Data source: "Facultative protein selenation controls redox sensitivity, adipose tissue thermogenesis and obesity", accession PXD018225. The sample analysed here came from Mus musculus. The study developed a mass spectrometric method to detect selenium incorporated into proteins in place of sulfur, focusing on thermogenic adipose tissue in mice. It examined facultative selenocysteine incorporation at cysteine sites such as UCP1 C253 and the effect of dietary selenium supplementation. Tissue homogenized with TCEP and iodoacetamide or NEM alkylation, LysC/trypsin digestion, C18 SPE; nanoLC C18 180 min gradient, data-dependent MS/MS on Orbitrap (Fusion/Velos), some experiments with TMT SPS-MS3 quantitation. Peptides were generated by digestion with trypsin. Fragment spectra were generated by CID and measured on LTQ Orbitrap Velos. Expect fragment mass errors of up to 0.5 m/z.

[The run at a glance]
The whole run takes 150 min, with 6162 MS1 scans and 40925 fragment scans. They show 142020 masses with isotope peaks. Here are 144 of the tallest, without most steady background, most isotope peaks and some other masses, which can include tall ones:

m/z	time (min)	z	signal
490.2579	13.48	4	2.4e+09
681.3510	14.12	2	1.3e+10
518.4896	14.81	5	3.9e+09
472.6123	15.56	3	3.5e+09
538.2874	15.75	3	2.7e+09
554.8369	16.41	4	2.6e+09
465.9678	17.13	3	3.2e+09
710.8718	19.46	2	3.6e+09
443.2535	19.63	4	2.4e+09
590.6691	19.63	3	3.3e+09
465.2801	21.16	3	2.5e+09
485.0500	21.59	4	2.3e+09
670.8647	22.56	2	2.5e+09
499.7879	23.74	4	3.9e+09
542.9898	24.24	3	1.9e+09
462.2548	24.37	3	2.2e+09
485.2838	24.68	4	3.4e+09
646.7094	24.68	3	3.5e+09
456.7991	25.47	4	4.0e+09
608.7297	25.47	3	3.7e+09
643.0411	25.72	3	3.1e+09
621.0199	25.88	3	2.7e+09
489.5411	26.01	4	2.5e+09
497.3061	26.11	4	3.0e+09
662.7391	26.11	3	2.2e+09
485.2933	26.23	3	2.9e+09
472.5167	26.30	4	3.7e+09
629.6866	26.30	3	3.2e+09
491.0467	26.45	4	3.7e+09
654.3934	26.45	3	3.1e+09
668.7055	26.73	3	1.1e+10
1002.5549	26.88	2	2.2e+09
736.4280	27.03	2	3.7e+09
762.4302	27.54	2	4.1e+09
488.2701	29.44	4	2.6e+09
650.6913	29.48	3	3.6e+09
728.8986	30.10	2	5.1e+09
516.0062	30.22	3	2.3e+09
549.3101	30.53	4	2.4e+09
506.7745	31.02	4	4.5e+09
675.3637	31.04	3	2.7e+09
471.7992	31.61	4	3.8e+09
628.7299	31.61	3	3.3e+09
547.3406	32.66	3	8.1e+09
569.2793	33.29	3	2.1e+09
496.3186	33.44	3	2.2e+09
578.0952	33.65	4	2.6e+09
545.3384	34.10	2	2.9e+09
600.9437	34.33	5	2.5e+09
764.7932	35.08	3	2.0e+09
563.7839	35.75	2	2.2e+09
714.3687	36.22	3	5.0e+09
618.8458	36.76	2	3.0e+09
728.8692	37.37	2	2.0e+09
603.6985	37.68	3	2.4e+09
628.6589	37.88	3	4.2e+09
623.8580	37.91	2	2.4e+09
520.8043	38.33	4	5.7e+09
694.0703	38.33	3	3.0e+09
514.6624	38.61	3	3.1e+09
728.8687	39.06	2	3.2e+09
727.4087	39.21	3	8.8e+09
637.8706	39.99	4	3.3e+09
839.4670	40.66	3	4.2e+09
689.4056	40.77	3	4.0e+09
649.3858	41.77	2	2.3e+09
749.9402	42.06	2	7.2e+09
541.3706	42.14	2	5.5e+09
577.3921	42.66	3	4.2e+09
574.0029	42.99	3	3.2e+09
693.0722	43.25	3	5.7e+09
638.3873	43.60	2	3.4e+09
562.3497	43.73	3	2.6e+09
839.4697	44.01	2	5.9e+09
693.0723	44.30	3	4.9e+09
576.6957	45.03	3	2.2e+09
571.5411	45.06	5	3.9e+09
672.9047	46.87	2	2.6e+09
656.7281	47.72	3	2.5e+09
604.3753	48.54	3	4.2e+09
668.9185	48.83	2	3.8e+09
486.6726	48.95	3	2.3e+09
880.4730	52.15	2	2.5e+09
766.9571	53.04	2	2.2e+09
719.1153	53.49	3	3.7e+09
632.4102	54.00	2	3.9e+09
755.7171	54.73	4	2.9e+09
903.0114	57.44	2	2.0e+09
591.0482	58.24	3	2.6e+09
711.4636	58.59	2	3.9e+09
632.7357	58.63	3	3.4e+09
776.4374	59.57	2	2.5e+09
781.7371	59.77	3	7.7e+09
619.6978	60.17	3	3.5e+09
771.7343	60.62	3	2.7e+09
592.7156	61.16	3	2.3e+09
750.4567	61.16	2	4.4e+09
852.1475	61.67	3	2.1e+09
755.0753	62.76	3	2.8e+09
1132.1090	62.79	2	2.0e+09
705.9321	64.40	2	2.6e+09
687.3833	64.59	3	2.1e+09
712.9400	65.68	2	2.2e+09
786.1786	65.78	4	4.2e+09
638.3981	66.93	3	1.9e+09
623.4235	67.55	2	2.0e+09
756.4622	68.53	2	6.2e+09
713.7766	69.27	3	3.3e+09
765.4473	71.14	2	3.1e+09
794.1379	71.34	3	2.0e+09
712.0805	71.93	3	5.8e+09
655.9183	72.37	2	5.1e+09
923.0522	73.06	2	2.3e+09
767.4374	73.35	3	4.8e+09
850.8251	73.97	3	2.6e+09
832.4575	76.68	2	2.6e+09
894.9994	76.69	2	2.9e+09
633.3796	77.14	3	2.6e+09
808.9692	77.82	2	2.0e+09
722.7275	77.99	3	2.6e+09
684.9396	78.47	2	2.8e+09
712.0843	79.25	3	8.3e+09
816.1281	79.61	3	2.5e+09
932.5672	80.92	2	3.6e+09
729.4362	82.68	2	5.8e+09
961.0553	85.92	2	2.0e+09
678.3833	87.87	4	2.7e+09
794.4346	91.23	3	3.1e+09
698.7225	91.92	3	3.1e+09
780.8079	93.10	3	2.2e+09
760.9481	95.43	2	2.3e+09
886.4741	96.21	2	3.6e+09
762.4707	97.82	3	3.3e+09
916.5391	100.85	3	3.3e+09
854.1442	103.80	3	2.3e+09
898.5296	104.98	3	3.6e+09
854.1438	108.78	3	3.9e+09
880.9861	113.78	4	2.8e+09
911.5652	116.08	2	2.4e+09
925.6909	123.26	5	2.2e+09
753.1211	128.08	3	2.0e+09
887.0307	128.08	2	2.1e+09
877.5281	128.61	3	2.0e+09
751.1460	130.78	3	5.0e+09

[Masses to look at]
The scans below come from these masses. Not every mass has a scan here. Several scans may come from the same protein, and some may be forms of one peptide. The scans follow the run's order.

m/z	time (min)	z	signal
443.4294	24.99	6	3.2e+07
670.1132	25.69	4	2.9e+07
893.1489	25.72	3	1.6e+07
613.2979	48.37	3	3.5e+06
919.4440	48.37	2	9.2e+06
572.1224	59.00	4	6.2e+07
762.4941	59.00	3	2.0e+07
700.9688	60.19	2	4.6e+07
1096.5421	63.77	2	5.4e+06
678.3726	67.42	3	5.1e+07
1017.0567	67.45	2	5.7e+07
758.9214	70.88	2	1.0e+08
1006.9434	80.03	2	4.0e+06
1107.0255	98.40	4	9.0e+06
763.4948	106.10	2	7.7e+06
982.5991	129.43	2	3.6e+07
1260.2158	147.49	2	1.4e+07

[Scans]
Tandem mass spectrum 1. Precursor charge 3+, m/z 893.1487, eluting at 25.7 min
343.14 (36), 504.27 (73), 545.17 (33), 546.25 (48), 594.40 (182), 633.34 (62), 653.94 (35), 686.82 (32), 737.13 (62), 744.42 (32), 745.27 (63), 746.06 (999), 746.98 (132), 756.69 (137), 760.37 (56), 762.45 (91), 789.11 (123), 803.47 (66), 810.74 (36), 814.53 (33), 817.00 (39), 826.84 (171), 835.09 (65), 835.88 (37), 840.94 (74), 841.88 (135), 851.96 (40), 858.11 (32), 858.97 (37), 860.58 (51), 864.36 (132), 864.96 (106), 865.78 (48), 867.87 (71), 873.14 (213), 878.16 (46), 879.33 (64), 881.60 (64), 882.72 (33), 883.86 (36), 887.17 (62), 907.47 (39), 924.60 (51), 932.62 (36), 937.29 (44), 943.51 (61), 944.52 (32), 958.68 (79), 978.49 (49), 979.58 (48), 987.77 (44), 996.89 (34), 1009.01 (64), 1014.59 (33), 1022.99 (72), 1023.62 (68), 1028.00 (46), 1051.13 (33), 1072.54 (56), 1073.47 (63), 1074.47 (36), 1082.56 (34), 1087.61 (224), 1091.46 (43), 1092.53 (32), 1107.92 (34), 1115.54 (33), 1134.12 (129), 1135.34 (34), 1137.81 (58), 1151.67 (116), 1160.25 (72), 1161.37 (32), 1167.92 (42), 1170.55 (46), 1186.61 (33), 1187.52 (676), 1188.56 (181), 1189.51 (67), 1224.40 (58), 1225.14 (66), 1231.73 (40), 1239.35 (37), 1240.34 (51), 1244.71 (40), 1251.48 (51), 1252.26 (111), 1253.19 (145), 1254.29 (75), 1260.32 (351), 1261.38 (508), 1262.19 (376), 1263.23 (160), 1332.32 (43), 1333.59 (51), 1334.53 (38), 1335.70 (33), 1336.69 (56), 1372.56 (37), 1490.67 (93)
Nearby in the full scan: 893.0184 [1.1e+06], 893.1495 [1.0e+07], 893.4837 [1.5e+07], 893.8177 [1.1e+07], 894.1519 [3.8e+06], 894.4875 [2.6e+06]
Ranking:
1. [TMT6plex]-LWREEEDGQWK[TMT6plex]EEQK[TMT6plex] (confident, 99%)
From: Protein SEC13 homolog (Sec13, Q9D1M0)
Ion assignments: 504.27 y2, 633.34 y3, 762.45 y4, 1490.67 y8, 746.06 y8^2, 803.47 y9^2, 867.87 y10^2, 932.62 y11^2, 814.53 b4, 943.51 b5, 1072.54 b6, 1187.52 b7, 594.40 b7^2, 1372.56 b9, 686.82 b9^2, 1022.99 b12^2, 1087.61 b13^2, 1151.67 b14^2, 944.52 b5 isotope, 1188.56 b7 isotope

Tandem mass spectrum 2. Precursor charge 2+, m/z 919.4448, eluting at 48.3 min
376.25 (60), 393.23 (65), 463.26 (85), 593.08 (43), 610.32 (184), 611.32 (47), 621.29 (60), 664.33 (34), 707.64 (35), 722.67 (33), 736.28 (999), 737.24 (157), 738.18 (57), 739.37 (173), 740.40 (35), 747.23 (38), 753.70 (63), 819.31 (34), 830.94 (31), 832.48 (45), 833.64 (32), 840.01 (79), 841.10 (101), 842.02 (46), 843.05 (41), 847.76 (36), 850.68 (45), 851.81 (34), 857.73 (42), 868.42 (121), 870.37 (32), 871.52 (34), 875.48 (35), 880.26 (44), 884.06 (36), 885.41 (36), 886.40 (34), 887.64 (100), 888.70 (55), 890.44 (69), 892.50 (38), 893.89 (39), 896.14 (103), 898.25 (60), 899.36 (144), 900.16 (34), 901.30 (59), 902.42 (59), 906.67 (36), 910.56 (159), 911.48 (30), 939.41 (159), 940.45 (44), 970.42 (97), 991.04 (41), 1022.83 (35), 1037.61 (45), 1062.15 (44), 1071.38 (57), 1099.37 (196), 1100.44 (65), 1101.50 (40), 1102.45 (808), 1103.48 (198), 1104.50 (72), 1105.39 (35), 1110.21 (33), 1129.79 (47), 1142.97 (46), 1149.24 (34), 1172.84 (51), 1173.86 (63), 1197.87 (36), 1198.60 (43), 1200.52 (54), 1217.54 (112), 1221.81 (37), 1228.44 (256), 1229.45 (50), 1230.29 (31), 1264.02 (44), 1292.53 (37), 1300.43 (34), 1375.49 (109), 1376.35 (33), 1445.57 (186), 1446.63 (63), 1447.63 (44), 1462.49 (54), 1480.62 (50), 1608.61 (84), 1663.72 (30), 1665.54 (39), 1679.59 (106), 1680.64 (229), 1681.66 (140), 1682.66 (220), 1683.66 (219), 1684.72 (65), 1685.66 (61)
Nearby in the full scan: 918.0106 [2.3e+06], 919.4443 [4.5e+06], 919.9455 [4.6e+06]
Ranking:
1. [TMT6plex]-YC[Nethylmaleimide]DYAEEFSK[TMT6plex] (confident, 99%)
From: Phosphatidylinositol-3,5-bisphosphate 3-phosphatase MTMR6 (Mtmr6, Q8VE11)
Ion assignments: 376.25 y1, 463.26 y2, 610.32 y3, 739.37 y4, 868.42 y5, 939.41 y6, 1102.45 y7, 1217.54 y8, 1445.57 y9, 393.23 b1, 621.29 b2, 736.28 b3, 899.36 b4, 970.42 b5, 1099.37 b6, 1228.44 b7, 1375.49 b8, 1462.49 b9, 1071.38 a6, 910.56 precursor-H2O^2, 611.32 y3 isotope, 737.24 b3 isotope, 740.40 y4 isotope, 900.16 b4 isotope, 940.45 y6 isotope, 1100.44 b6 isotope, 1103.48 y7 isotope, 1229.45 b7 isotope, 1376.35 b8 isotope, 1446.63 y9 isotope

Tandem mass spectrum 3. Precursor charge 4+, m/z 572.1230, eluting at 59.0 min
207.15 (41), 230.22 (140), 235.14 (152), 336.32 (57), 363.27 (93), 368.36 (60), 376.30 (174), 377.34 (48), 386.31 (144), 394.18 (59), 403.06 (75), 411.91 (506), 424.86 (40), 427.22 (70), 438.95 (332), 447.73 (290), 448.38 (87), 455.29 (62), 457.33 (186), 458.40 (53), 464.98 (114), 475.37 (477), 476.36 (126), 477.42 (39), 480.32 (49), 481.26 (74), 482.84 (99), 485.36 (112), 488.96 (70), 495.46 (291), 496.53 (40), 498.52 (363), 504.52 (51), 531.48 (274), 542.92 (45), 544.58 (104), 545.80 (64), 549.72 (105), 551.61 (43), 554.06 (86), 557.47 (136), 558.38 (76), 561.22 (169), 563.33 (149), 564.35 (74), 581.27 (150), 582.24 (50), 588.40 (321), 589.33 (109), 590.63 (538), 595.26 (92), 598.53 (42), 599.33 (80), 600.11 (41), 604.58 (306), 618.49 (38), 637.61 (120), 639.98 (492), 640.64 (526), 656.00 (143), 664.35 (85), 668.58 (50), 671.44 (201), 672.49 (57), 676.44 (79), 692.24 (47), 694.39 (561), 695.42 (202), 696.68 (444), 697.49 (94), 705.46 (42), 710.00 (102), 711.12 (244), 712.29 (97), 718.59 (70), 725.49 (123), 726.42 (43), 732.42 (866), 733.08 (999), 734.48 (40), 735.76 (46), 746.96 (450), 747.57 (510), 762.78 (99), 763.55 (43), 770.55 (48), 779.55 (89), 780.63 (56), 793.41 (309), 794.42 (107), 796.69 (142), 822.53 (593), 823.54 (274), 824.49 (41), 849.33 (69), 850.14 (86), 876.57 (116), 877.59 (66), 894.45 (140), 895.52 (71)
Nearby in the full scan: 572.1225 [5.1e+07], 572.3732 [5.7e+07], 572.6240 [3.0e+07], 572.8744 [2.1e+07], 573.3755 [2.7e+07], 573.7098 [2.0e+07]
Ranking:
1. [TMT6plex]-YTSIVTLVK[TMT6plex]PHLVK[TMT6plex] (confident, 99%)
From: Coenzyme Q-binding protein COQ10 homolog B, mitochondrial (Coq10b, Q3THF9)
Ion assignments: 376.30 y1, 475.37 y2, 588.40 y3, 725.49 y4, 363.27 y4^2, 822.53 y5, 411.91 y5^2, 590.63 y6^2, 639.98 y7^2, 696.68 y8^2, 746.96 y9^2, 498.52 y9^3, 796.69 y10^2, 581.27 b3, 694.39 b4, 793.41 b5, 894.45 b6, 554.06 b8^2, 732.42 b9^2, 604.58 b12^3, 457.33 y2-H2O, 563.33 b3-H2O, 495.46 b7-H2O^2, 377.34 y1 isotope, 476.36 y2 isotope, 564.35 b3-H2O isotope, 582.24 b3 isotope, 589.33 y3 isotope, 695.42 b4 isotope, 726.42 y4 isotope, 794.42 b5 isotope, 823.54 y5 isotope, 895.52 b6 isotope

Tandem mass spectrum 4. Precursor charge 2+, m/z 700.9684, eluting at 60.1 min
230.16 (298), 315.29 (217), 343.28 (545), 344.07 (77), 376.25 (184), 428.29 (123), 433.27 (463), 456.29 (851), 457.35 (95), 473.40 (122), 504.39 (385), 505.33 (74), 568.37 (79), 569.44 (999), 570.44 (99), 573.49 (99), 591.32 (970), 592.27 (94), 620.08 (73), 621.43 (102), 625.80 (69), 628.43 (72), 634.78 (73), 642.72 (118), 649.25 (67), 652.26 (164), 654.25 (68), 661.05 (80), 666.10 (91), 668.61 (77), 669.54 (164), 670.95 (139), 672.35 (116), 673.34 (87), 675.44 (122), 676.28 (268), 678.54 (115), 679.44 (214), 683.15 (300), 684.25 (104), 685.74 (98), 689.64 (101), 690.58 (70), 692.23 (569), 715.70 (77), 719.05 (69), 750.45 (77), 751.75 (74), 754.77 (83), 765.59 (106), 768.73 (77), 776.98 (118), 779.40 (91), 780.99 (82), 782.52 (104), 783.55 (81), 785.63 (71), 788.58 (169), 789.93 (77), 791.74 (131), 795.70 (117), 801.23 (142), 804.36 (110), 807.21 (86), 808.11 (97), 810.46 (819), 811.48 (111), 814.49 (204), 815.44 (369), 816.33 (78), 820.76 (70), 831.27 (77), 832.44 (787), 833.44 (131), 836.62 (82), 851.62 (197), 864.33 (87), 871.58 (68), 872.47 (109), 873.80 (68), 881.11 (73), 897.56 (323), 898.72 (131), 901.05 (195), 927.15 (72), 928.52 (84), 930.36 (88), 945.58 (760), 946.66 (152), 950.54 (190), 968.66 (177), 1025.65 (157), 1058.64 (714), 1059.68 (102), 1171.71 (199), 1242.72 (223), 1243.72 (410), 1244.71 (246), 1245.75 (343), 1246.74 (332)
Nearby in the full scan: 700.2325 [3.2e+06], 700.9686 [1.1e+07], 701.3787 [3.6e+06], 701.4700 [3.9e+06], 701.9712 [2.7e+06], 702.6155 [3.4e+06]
Ranking:
1. [TMT6plex]-LLIQLSAGK[TMT6plex] (confident, 99%)
From: Trafficking protein particle complex subunit 6B (Trappc6b, Q9D289)
Ion assignments: 376.25 y1, 433.27 y2, 504.39 y3, 591.32 y4, 832.44 y6, 945.58 y7, 473.40 y7^2, 1058.64 y8, 343.28 b1, 456.29 b2, 569.44 b3, 810.46 b5, 897.56 b6, 968.66 b7, 1025.65 b8, 814.49 y6-H2O, 815.44 y6-NH3, 928.52 y7-NH3, 679.44 b4-H2O, 950.54 b7-H2O, 315.29 a1, 428.29 a2, 782.52 a5, 692.23 precursor-H2O^2, 457.35 b2 isotope, 505.33 y3 isotope, 570.44 b3 isotope, 592.27 y4 isotope, 811.48 b5 isotope, 816.33 y6-NH3 isotope, 833.44 y6 isotope, 898.72 b6 isotope, 946.66 y7 isotope, 1059.68 y8 isotope

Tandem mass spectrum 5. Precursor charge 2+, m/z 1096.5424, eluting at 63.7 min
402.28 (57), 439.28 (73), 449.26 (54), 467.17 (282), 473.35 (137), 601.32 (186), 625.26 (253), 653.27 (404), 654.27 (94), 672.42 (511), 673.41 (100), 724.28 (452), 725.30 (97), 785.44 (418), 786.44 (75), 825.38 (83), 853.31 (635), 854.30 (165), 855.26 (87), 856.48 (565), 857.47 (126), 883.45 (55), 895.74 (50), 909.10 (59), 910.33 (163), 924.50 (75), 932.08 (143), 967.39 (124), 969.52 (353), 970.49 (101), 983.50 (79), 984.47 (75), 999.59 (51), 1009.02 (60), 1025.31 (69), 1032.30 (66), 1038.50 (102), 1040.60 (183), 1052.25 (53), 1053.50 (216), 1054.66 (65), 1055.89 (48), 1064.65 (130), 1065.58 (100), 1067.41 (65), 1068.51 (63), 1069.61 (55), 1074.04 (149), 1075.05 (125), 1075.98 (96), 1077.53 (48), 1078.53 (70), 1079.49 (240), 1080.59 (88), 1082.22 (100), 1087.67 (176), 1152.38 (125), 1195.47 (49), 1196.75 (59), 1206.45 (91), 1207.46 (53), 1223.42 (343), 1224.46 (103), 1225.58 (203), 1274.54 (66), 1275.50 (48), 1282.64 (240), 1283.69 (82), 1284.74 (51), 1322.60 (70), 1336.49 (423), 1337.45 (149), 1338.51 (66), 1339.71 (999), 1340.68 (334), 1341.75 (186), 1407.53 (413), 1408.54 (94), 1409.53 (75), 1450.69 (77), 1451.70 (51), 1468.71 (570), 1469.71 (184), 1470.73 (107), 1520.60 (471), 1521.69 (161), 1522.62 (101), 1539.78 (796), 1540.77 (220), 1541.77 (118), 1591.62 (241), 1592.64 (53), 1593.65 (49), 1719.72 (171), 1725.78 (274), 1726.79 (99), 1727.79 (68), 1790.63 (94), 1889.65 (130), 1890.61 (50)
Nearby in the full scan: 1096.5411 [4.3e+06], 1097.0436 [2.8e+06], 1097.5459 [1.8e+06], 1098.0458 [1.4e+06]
Ranking:
1. C[Nethylmaleimide]THWAEGGQGALALAQAVQR (confident, 99%)
From: C-1-tetrahydrofolate synthase, cytoplasmic (Mthfd1, Q922D8)
Ion assignments: 402.28 y3, 473.35 y4, 601.32 y5, 672.42 y6, 785.44 y7, 856.48 y8, 969.52 y9, 1040.60 y10, 1225.58 y12, 1282.64 y13, 1339.71 y14, 1468.71 y15, 1539.78 y16, 1725.78 y17, 932.08 y18^2, 467.17 b3, 653.27 b4, 724.28 b5, 853.31 b6, 910.33 b7, 967.39 b8, 1152.38 b10, 1223.42 b11, 1336.49 b12, 1407.53 b13, 1520.60 b14, 1591.62 b15, 1719.72 b16, 1790.63 b17, 1322.60 y14-NH3, 1450.69 y15-H2O, 1206.45 b11-NH3, 625.26 a4, 1067.41 a9, 1195.47 a11, 1087.67 precursor-H2O^2, 673.41 y6 isotope, 725.30 b5 isotope, 786.44 y7 isotope, 854.30 b6 isotope, 857.47 y8 isotope, 970.49 y9 isotope, 1207.46 b11-NH3 isotope, 1224.46 b11 isotope, 1283.69 y13 isotope, 1337.45 b12 isotope, 1340.68 y14 isotope, 1408.54 b13 isotope, 1469.71 y15 isotope, 1521.69 b14 isotope, 1540.77 y16 isotope, 1592.64 b15 isotope, 1726.79 y17 isotope

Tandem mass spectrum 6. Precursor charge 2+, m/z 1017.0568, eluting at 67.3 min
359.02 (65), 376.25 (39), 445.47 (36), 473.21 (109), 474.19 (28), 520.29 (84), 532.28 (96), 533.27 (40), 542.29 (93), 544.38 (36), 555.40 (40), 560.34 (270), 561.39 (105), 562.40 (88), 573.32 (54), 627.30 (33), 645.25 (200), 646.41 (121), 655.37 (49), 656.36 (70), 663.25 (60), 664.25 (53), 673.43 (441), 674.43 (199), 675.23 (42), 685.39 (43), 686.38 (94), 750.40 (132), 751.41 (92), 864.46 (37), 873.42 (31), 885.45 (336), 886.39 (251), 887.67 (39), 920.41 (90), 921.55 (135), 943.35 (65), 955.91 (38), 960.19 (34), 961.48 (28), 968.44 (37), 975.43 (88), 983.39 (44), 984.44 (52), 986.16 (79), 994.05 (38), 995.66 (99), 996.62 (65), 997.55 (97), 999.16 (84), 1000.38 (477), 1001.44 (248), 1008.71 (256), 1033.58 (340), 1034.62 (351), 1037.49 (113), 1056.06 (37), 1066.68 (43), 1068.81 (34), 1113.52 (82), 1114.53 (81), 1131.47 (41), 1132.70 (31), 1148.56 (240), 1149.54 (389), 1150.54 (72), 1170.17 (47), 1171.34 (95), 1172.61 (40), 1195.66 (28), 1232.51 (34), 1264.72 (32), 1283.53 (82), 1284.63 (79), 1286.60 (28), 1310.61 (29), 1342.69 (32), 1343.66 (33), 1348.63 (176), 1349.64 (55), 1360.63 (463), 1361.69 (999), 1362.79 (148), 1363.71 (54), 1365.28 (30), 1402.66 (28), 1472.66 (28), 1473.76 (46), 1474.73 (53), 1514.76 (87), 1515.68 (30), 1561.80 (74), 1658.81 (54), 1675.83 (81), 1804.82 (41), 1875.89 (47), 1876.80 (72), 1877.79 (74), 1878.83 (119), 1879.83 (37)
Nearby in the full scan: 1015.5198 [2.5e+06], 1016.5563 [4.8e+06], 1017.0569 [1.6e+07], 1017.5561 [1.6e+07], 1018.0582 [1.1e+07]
Ranking:
1. [TMT6plex]-ENSIPDDIGISTWK[TMT6plex] (confident, 99%)
From: All trans-polyprenyl-diphosphate synthase PDSS2 (Pdss2, Q33DR3)
Ion assignments: 376.25 y1, 663.25 y3, 750.40 y4, 920.41 y6, 1033.58 y7, 1148.56 y8, 1360.63 y10, 1473.76 y11, 473.21 b2, 560.34 b3, 673.43 b4, 885.45 b6, 1000.38 b7, 1113.52 b8, 1283.53 b10, 544.38 y2-H2O, 1343.66 y10-NH3, 542.29 b3-H2O, 655.37 b4-H2O, 656.36 b4-NH3, 983.39 b7-NH3, 532.28 a3, 645.25 a4, 474.19 b2 isotope, 561.39 b3 isotope, 674.43 b4 isotope, 1001.44 b7 isotope, 1284.63 b10 isotope

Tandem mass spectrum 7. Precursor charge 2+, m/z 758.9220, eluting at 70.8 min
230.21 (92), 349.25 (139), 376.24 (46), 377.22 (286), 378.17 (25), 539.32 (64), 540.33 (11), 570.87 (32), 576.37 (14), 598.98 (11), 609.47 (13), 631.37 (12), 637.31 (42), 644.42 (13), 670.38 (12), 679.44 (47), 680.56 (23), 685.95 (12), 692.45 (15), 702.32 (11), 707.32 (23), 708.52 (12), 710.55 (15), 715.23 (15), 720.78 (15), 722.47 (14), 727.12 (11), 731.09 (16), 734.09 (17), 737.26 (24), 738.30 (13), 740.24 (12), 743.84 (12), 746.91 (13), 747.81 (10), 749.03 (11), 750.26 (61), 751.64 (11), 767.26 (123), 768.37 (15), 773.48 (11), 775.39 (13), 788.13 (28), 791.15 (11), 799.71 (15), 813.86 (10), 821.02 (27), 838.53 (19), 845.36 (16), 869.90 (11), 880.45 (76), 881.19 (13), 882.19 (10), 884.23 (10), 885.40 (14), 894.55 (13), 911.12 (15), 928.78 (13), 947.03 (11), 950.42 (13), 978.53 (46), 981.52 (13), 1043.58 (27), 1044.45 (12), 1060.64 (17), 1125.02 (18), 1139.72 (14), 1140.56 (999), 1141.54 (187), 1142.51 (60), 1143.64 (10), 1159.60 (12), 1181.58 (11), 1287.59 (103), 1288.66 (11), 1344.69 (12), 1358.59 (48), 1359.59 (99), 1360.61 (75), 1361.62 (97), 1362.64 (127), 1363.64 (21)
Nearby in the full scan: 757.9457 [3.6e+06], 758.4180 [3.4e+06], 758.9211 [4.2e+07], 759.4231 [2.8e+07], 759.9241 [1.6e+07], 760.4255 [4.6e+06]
Ranking:
1. [TMT6plex]-FPYLC[Nethylmaleimide]YK[TMT6plex] (confident, 99%)
From: Sodium- and chloride-dependent GABA transporter 2 (Slc6a13, P31649) (or a close relative)
Ion assignments: 376.24 y1, 539.32 y2, 767.26 y3, 880.45 y4, 1043.58 y5, 1140.56 y6, 570.87 y6^2, 377.22 b1, 637.31 b3, 978.53 b5, 1141.54 b6, 349.25 a1, 378.17 b1 isotope, 540.33 y2 isotope, 768.37 y3 isotope, 1044.45 y5 isotope, 1142.51 b6 isotope

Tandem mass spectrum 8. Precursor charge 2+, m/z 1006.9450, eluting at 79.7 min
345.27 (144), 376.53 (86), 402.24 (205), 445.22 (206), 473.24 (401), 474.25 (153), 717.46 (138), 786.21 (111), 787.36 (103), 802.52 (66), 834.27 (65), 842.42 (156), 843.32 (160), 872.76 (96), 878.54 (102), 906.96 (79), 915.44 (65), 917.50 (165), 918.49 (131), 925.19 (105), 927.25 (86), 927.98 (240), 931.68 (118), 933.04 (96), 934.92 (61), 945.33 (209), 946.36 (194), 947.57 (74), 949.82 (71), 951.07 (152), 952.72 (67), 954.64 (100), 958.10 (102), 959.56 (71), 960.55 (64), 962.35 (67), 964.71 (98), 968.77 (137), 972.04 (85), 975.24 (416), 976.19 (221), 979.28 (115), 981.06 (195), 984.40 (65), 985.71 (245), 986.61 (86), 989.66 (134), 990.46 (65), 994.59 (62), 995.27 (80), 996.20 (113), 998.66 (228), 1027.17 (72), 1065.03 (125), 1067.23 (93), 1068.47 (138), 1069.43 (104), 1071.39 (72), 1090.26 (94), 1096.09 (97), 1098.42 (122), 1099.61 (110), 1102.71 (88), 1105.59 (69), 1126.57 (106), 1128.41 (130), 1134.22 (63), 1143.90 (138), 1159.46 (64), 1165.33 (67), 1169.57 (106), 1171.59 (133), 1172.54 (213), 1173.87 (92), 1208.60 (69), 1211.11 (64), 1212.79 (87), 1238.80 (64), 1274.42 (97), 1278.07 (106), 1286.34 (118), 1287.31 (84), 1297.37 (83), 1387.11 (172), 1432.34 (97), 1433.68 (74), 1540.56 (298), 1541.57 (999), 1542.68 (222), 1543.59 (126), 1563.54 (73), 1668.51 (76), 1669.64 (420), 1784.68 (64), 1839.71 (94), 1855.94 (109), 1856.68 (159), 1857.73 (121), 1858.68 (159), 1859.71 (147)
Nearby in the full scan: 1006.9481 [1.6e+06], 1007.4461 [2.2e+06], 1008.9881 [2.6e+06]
Ranking:
1. [TMT6plex]-DGAPFC[Nethylmaleimide]PEC[Nethylmaleimide]YFER (fairly confident, 90%)
From: Transforming growth factor beta-1-induced transcript 1 protein (Tgfb1i1, Q62219)
Ion assignments: 842.42 y5, 1068.47 y7, 1540.56 y10, 1668.51 y12, 345.27 b1, 402.24 b2, 473.24 b3, 717.46 b5, 945.33 b6, 1171.59 b8, 445.22 a3, 474.25 b3 isotope, 1069.43 y7 isotope

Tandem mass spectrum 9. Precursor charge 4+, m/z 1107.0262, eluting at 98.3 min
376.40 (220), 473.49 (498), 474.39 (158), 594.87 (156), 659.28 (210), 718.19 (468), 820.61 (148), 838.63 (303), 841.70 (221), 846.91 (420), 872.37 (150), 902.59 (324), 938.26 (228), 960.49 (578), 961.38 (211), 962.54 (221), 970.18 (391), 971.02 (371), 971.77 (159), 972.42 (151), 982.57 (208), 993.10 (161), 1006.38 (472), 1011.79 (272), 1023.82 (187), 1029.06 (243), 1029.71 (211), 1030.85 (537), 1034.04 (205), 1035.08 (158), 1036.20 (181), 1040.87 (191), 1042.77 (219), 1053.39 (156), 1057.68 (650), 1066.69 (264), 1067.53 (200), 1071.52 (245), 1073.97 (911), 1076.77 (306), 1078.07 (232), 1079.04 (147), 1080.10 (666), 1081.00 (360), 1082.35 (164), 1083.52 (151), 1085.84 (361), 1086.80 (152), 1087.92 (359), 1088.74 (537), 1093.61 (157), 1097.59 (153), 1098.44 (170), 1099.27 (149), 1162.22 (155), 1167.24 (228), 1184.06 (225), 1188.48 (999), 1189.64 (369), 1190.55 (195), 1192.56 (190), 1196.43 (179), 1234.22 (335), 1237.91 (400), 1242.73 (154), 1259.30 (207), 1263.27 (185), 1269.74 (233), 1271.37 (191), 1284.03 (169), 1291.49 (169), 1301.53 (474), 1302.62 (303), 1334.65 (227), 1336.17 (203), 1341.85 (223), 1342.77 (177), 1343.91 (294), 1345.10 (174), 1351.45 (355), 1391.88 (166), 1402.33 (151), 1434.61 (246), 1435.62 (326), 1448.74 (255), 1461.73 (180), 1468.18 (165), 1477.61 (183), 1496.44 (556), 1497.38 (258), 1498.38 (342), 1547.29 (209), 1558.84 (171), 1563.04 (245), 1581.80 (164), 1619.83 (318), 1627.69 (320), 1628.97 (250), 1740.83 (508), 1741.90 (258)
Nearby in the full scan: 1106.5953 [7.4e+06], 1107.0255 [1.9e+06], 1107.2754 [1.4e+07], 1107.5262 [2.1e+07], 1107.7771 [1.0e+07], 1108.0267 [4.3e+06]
Ranking:
1. [TMT6plex]-VGSQGSDLDSSATPINTVDVNNESSSEGFIC[Nethylmaleimide]PQC[Nethylmaleimide]MK[TMT6plex] (fairly confident, 90%)
From: Early endosome antigen 1 (Eea1, Q8BL66)
Ion assignments: 376.40 y1, 960.49 y5, 1188.48 y6, 594.87 y6^2, 1301.53 y7, 1448.74 y8, 1234.22 y18^2, 1284.03 y19^2, 1496.44 y23^2, 473.49 b3, 1088.74 b9, 1434.61 b13, 1563.04 b29^2, 1071.52 b9-NH3, 1740.83 b16-H2O, 1078.07 b20-H2O^2, 474.39 b3 isotope, 961.38 y5 isotope, 1189.64 y6 isotope, 1302.62 y7 isotope

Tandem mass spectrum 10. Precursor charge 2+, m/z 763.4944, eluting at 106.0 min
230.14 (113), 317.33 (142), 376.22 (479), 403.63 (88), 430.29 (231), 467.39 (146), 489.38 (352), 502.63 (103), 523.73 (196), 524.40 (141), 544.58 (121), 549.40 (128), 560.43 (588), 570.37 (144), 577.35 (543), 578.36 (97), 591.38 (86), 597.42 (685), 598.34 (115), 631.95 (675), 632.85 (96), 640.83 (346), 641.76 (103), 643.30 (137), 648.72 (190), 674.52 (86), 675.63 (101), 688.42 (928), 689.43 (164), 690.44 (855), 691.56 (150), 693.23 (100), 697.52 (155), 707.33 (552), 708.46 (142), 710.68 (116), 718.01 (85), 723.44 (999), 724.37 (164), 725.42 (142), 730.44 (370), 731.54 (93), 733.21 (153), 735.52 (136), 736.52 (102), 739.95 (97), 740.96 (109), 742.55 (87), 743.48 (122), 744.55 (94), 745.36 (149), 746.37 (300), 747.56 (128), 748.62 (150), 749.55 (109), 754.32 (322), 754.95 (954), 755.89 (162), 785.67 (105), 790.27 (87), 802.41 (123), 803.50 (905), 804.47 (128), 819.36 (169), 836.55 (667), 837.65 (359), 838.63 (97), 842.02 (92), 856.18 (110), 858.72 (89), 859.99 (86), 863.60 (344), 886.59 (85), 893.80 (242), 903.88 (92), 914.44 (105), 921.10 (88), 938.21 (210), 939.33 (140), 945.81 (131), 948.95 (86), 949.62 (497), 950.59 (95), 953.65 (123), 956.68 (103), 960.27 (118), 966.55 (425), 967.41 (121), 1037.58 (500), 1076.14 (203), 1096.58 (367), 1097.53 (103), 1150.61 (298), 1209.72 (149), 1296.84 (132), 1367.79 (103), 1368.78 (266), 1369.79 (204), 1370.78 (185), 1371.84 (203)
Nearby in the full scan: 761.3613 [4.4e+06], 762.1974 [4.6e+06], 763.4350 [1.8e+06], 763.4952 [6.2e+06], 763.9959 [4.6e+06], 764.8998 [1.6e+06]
Ranking:
1. [TMT6plex]-SLFLLYALK[TMT6plex] (confident, 99%)
From: Bifunctional apoptosis regulator (Bfar, Q8R079)
Ion assignments: 376.22 y1, 489.38 y2, 560.43 y3, 723.44 y4, 836.55 y5, 949.62 y6, 1096.58 y7, 1209.72 y8, 317.33 b1, 430.29 b2, 577.35 b3, 690.44 b4, 803.50 b5, 966.55 b6, 1037.58 b7, 1150.61 b8, 549.40 a3, 754.95 precursor-H2O^2, 578.36 b3 isotope, 691.56 b4 isotope, 724.37 y4 isotope, 804.47 b5 isotope, 837.65 y5 isotope, 950.59 y6 isotope, 967.41 b6 isotope, 1097.53 y7 isotope

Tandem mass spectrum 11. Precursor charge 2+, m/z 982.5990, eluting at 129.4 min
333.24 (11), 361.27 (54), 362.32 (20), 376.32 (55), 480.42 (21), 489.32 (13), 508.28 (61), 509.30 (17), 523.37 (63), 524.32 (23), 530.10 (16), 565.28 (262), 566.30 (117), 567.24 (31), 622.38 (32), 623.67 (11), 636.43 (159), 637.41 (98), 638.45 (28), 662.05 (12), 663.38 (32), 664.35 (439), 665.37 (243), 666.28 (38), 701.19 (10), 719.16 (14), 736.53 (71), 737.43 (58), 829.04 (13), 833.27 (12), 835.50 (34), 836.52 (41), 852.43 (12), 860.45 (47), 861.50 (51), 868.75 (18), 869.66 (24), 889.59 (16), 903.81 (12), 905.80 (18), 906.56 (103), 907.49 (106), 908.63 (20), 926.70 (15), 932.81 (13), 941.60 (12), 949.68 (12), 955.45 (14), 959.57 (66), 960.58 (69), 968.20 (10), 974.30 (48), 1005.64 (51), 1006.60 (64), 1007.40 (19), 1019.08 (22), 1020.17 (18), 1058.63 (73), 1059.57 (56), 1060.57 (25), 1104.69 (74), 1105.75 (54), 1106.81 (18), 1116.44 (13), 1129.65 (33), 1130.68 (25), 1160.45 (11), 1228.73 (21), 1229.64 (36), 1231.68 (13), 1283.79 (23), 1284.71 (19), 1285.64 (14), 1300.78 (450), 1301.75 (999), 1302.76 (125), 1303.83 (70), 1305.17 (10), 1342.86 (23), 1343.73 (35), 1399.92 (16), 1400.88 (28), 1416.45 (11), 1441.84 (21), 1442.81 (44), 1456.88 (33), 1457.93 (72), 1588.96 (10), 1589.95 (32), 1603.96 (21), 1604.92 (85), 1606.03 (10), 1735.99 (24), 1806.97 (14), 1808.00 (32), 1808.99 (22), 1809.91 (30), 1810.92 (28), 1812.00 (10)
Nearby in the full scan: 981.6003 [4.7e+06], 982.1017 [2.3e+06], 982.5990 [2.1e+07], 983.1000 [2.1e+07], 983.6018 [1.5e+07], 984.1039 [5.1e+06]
Ranking:
1. [TMT6plex]-MFGVPVVVAVNVFK[TMT6plex] (confident, 99%)
From: C-1-tetrahydrofolate synthase, cytoplasmic (Mthfd1, Q922D8)
Ion assignments: 376.32 y1, 523.37 y2, 622.38 y3, 736.53 y4, 835.50 y5, 906.56 y6, 1005.64 y7, 1104.69 y8, 1300.78 y10, 1456.88 y12, 1603.96 y13, 361.27 b1, 508.28 b2, 565.28 b3, 664.35 b4, 860.45 b6, 959.57 b7, 1058.63 b8, 1129.65 b9, 1228.73 b10, 1342.86 b11, 1441.84 b12, 1588.96 b13, 1283.79 y10-NH3, 636.43 a4, 509.30 b2 isotope, 524.32 y2 isotope, 566.30 b3 isotope, 665.37 b4 isotope, 1059.57 b8 isotope, 1105.75 y8 isotope, 1130.68 b9 isotope, 1284.71 y10-NH3 isotope

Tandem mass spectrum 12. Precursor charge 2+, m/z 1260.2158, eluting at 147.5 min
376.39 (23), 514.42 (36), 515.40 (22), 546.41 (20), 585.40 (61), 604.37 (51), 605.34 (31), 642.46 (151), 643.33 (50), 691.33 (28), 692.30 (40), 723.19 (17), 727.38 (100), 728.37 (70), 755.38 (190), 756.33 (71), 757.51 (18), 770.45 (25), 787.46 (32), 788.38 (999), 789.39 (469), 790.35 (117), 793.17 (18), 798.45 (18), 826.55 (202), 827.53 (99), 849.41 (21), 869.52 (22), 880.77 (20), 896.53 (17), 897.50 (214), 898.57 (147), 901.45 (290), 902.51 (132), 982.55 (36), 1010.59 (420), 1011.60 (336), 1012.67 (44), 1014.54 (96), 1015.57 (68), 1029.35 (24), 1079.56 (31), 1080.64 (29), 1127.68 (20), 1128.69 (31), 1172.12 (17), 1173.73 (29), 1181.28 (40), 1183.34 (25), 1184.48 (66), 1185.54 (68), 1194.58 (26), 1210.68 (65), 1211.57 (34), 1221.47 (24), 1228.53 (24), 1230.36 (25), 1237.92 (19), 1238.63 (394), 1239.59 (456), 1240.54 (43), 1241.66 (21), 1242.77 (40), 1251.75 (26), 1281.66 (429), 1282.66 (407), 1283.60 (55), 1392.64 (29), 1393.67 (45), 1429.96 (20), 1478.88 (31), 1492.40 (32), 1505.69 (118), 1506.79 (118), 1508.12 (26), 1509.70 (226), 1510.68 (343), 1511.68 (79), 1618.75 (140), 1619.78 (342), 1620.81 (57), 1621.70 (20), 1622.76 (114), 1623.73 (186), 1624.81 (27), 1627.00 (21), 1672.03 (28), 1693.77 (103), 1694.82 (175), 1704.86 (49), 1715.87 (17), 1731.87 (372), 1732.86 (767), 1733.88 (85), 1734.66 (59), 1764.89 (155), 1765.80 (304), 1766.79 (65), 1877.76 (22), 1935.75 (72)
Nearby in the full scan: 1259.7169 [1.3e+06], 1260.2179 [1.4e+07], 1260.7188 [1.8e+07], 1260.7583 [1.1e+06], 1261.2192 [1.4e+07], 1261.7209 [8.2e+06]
Ranking:
1. [TMT6plex]-LGNAGIAALC[Nethylmaleimide]PGLLLPSC[Nethylmaleimide]K[TMT6plex] (confident, 99%)
From: Ribonuclease inhibitor (Rnh1, Q91VI7)
Ion assignments: 604.37 y2, 691.33 y3, 788.38 y4, 901.45 y5, 1014.54 y6, 1127.68 y7, 1281.66 y9, 1509.70 y10, 1622.76 y11, 1693.77 y12, 1764.89 y13, 585.40 b4, 642.46 b5, 755.38 b6, 826.55 b7, 897.50 b8, 1010.59 b9, 1238.63 b10, 1392.64 b12, 1505.69 b13, 1618.75 b14, 1731.87 b15, 770.45 y4-H2O, 727.38 a6, 798.45 a7, 869.52 a8, 982.55 a9, 1210.68 a10, 643.33 b5 isotope, 756.33 b6 isotope, 789.39 y4 isotope, 827.53 b7 isotope, 898.57 b8 isotope, 902.51 y5 isotope, 1011.60 b9 isotope, 1015.57 y6 isotope, 1282.66 y9 isotope, 1506.79 b13 isotope

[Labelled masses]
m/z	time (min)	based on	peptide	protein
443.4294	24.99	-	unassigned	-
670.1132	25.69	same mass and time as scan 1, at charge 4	[TMT6plex]-LWREEEDGQWK[TMT6plex]EEQK[TMT6plex]	Sec13
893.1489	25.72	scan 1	[TMT6plex]-LWREEEDGQWK[TMT6plex]EEQK[TMT6plex]	Sec13
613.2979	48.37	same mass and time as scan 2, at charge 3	[TMT6plex]-YC[Nethylmaleimide]DYAEEFSK[TMT6plex]	Mtmr6
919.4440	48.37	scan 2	[TMT6plex]-YC[Nethylmaleimide]DYAEEFSK[TMT6plex]	Mtmr6
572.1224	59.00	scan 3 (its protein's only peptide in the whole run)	[TMT6plex]-YTSIVTLVK[TMT6plex]PHLVK[TMT6plex]	Coq10b (rests on one peptide)
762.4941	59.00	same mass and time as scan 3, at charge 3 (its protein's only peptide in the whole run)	[TMT6plex]-YTSIVTLVK[TMT6plex]PHLVK[TMT6plex]	Coq10b (rests on one peptide)
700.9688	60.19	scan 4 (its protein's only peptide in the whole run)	[TMT6plex]-LLIQLSAGK[TMT6plex]	Trappc6b (rests on one peptide)
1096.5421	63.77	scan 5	C[Nethylmaleimide]THWAEGGQGALALAQAVQR	Mthfd1
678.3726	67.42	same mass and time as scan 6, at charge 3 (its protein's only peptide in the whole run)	[TMT6plex]-ENSIPDDIGISTWK[TMT6plex]	Pdss2 (rests on one peptide)
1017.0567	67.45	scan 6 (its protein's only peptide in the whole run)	[TMT6plex]-ENSIPDDIGISTWK[TMT6plex]	Pdss2 (rests on one peptide)
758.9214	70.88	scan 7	[TMT6plex]-FPYLC[Nethylmaleimide]YK[TMT6plex]	Slc6a13 (or a close relative)
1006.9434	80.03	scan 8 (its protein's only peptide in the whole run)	[TMT6plex]-DGAPFC[Nethylmaleimide]PEC[Nethylmaleimide]YFER	Tgfb1i1 (rests on one peptide)
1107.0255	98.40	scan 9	[TMT6plex]-VGSQGSDLDSSATPINTVDVNNESSSEGFIC[Nethylmaleimide]PQC[Nethylmaleimide]MK[TMT6plex]	Eea1
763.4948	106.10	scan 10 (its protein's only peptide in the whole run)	[TMT6plex]-SLFLLYALK[TMT6plex]	Bfar (rests on one peptide)
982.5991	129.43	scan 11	[TMT6plex]-MFGVPVVVAVNVFK[TMT6plex]	Mthfd1
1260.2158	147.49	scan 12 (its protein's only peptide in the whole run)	[TMT6plex]-LGNAGIAALC[Nethylmaleimide]PGLLLPSC[Nethylmaleimide]K[TMT6plex]	Rnh1 (rests on one peptide)

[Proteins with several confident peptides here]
- Scans 5 and 11: 2 peptides of C-1-tetrahydrofolate synthase, cytoplasmic (Mthfd1, Q922D8). These scans cover residues 747-760 and 785-804 of its 935 residues.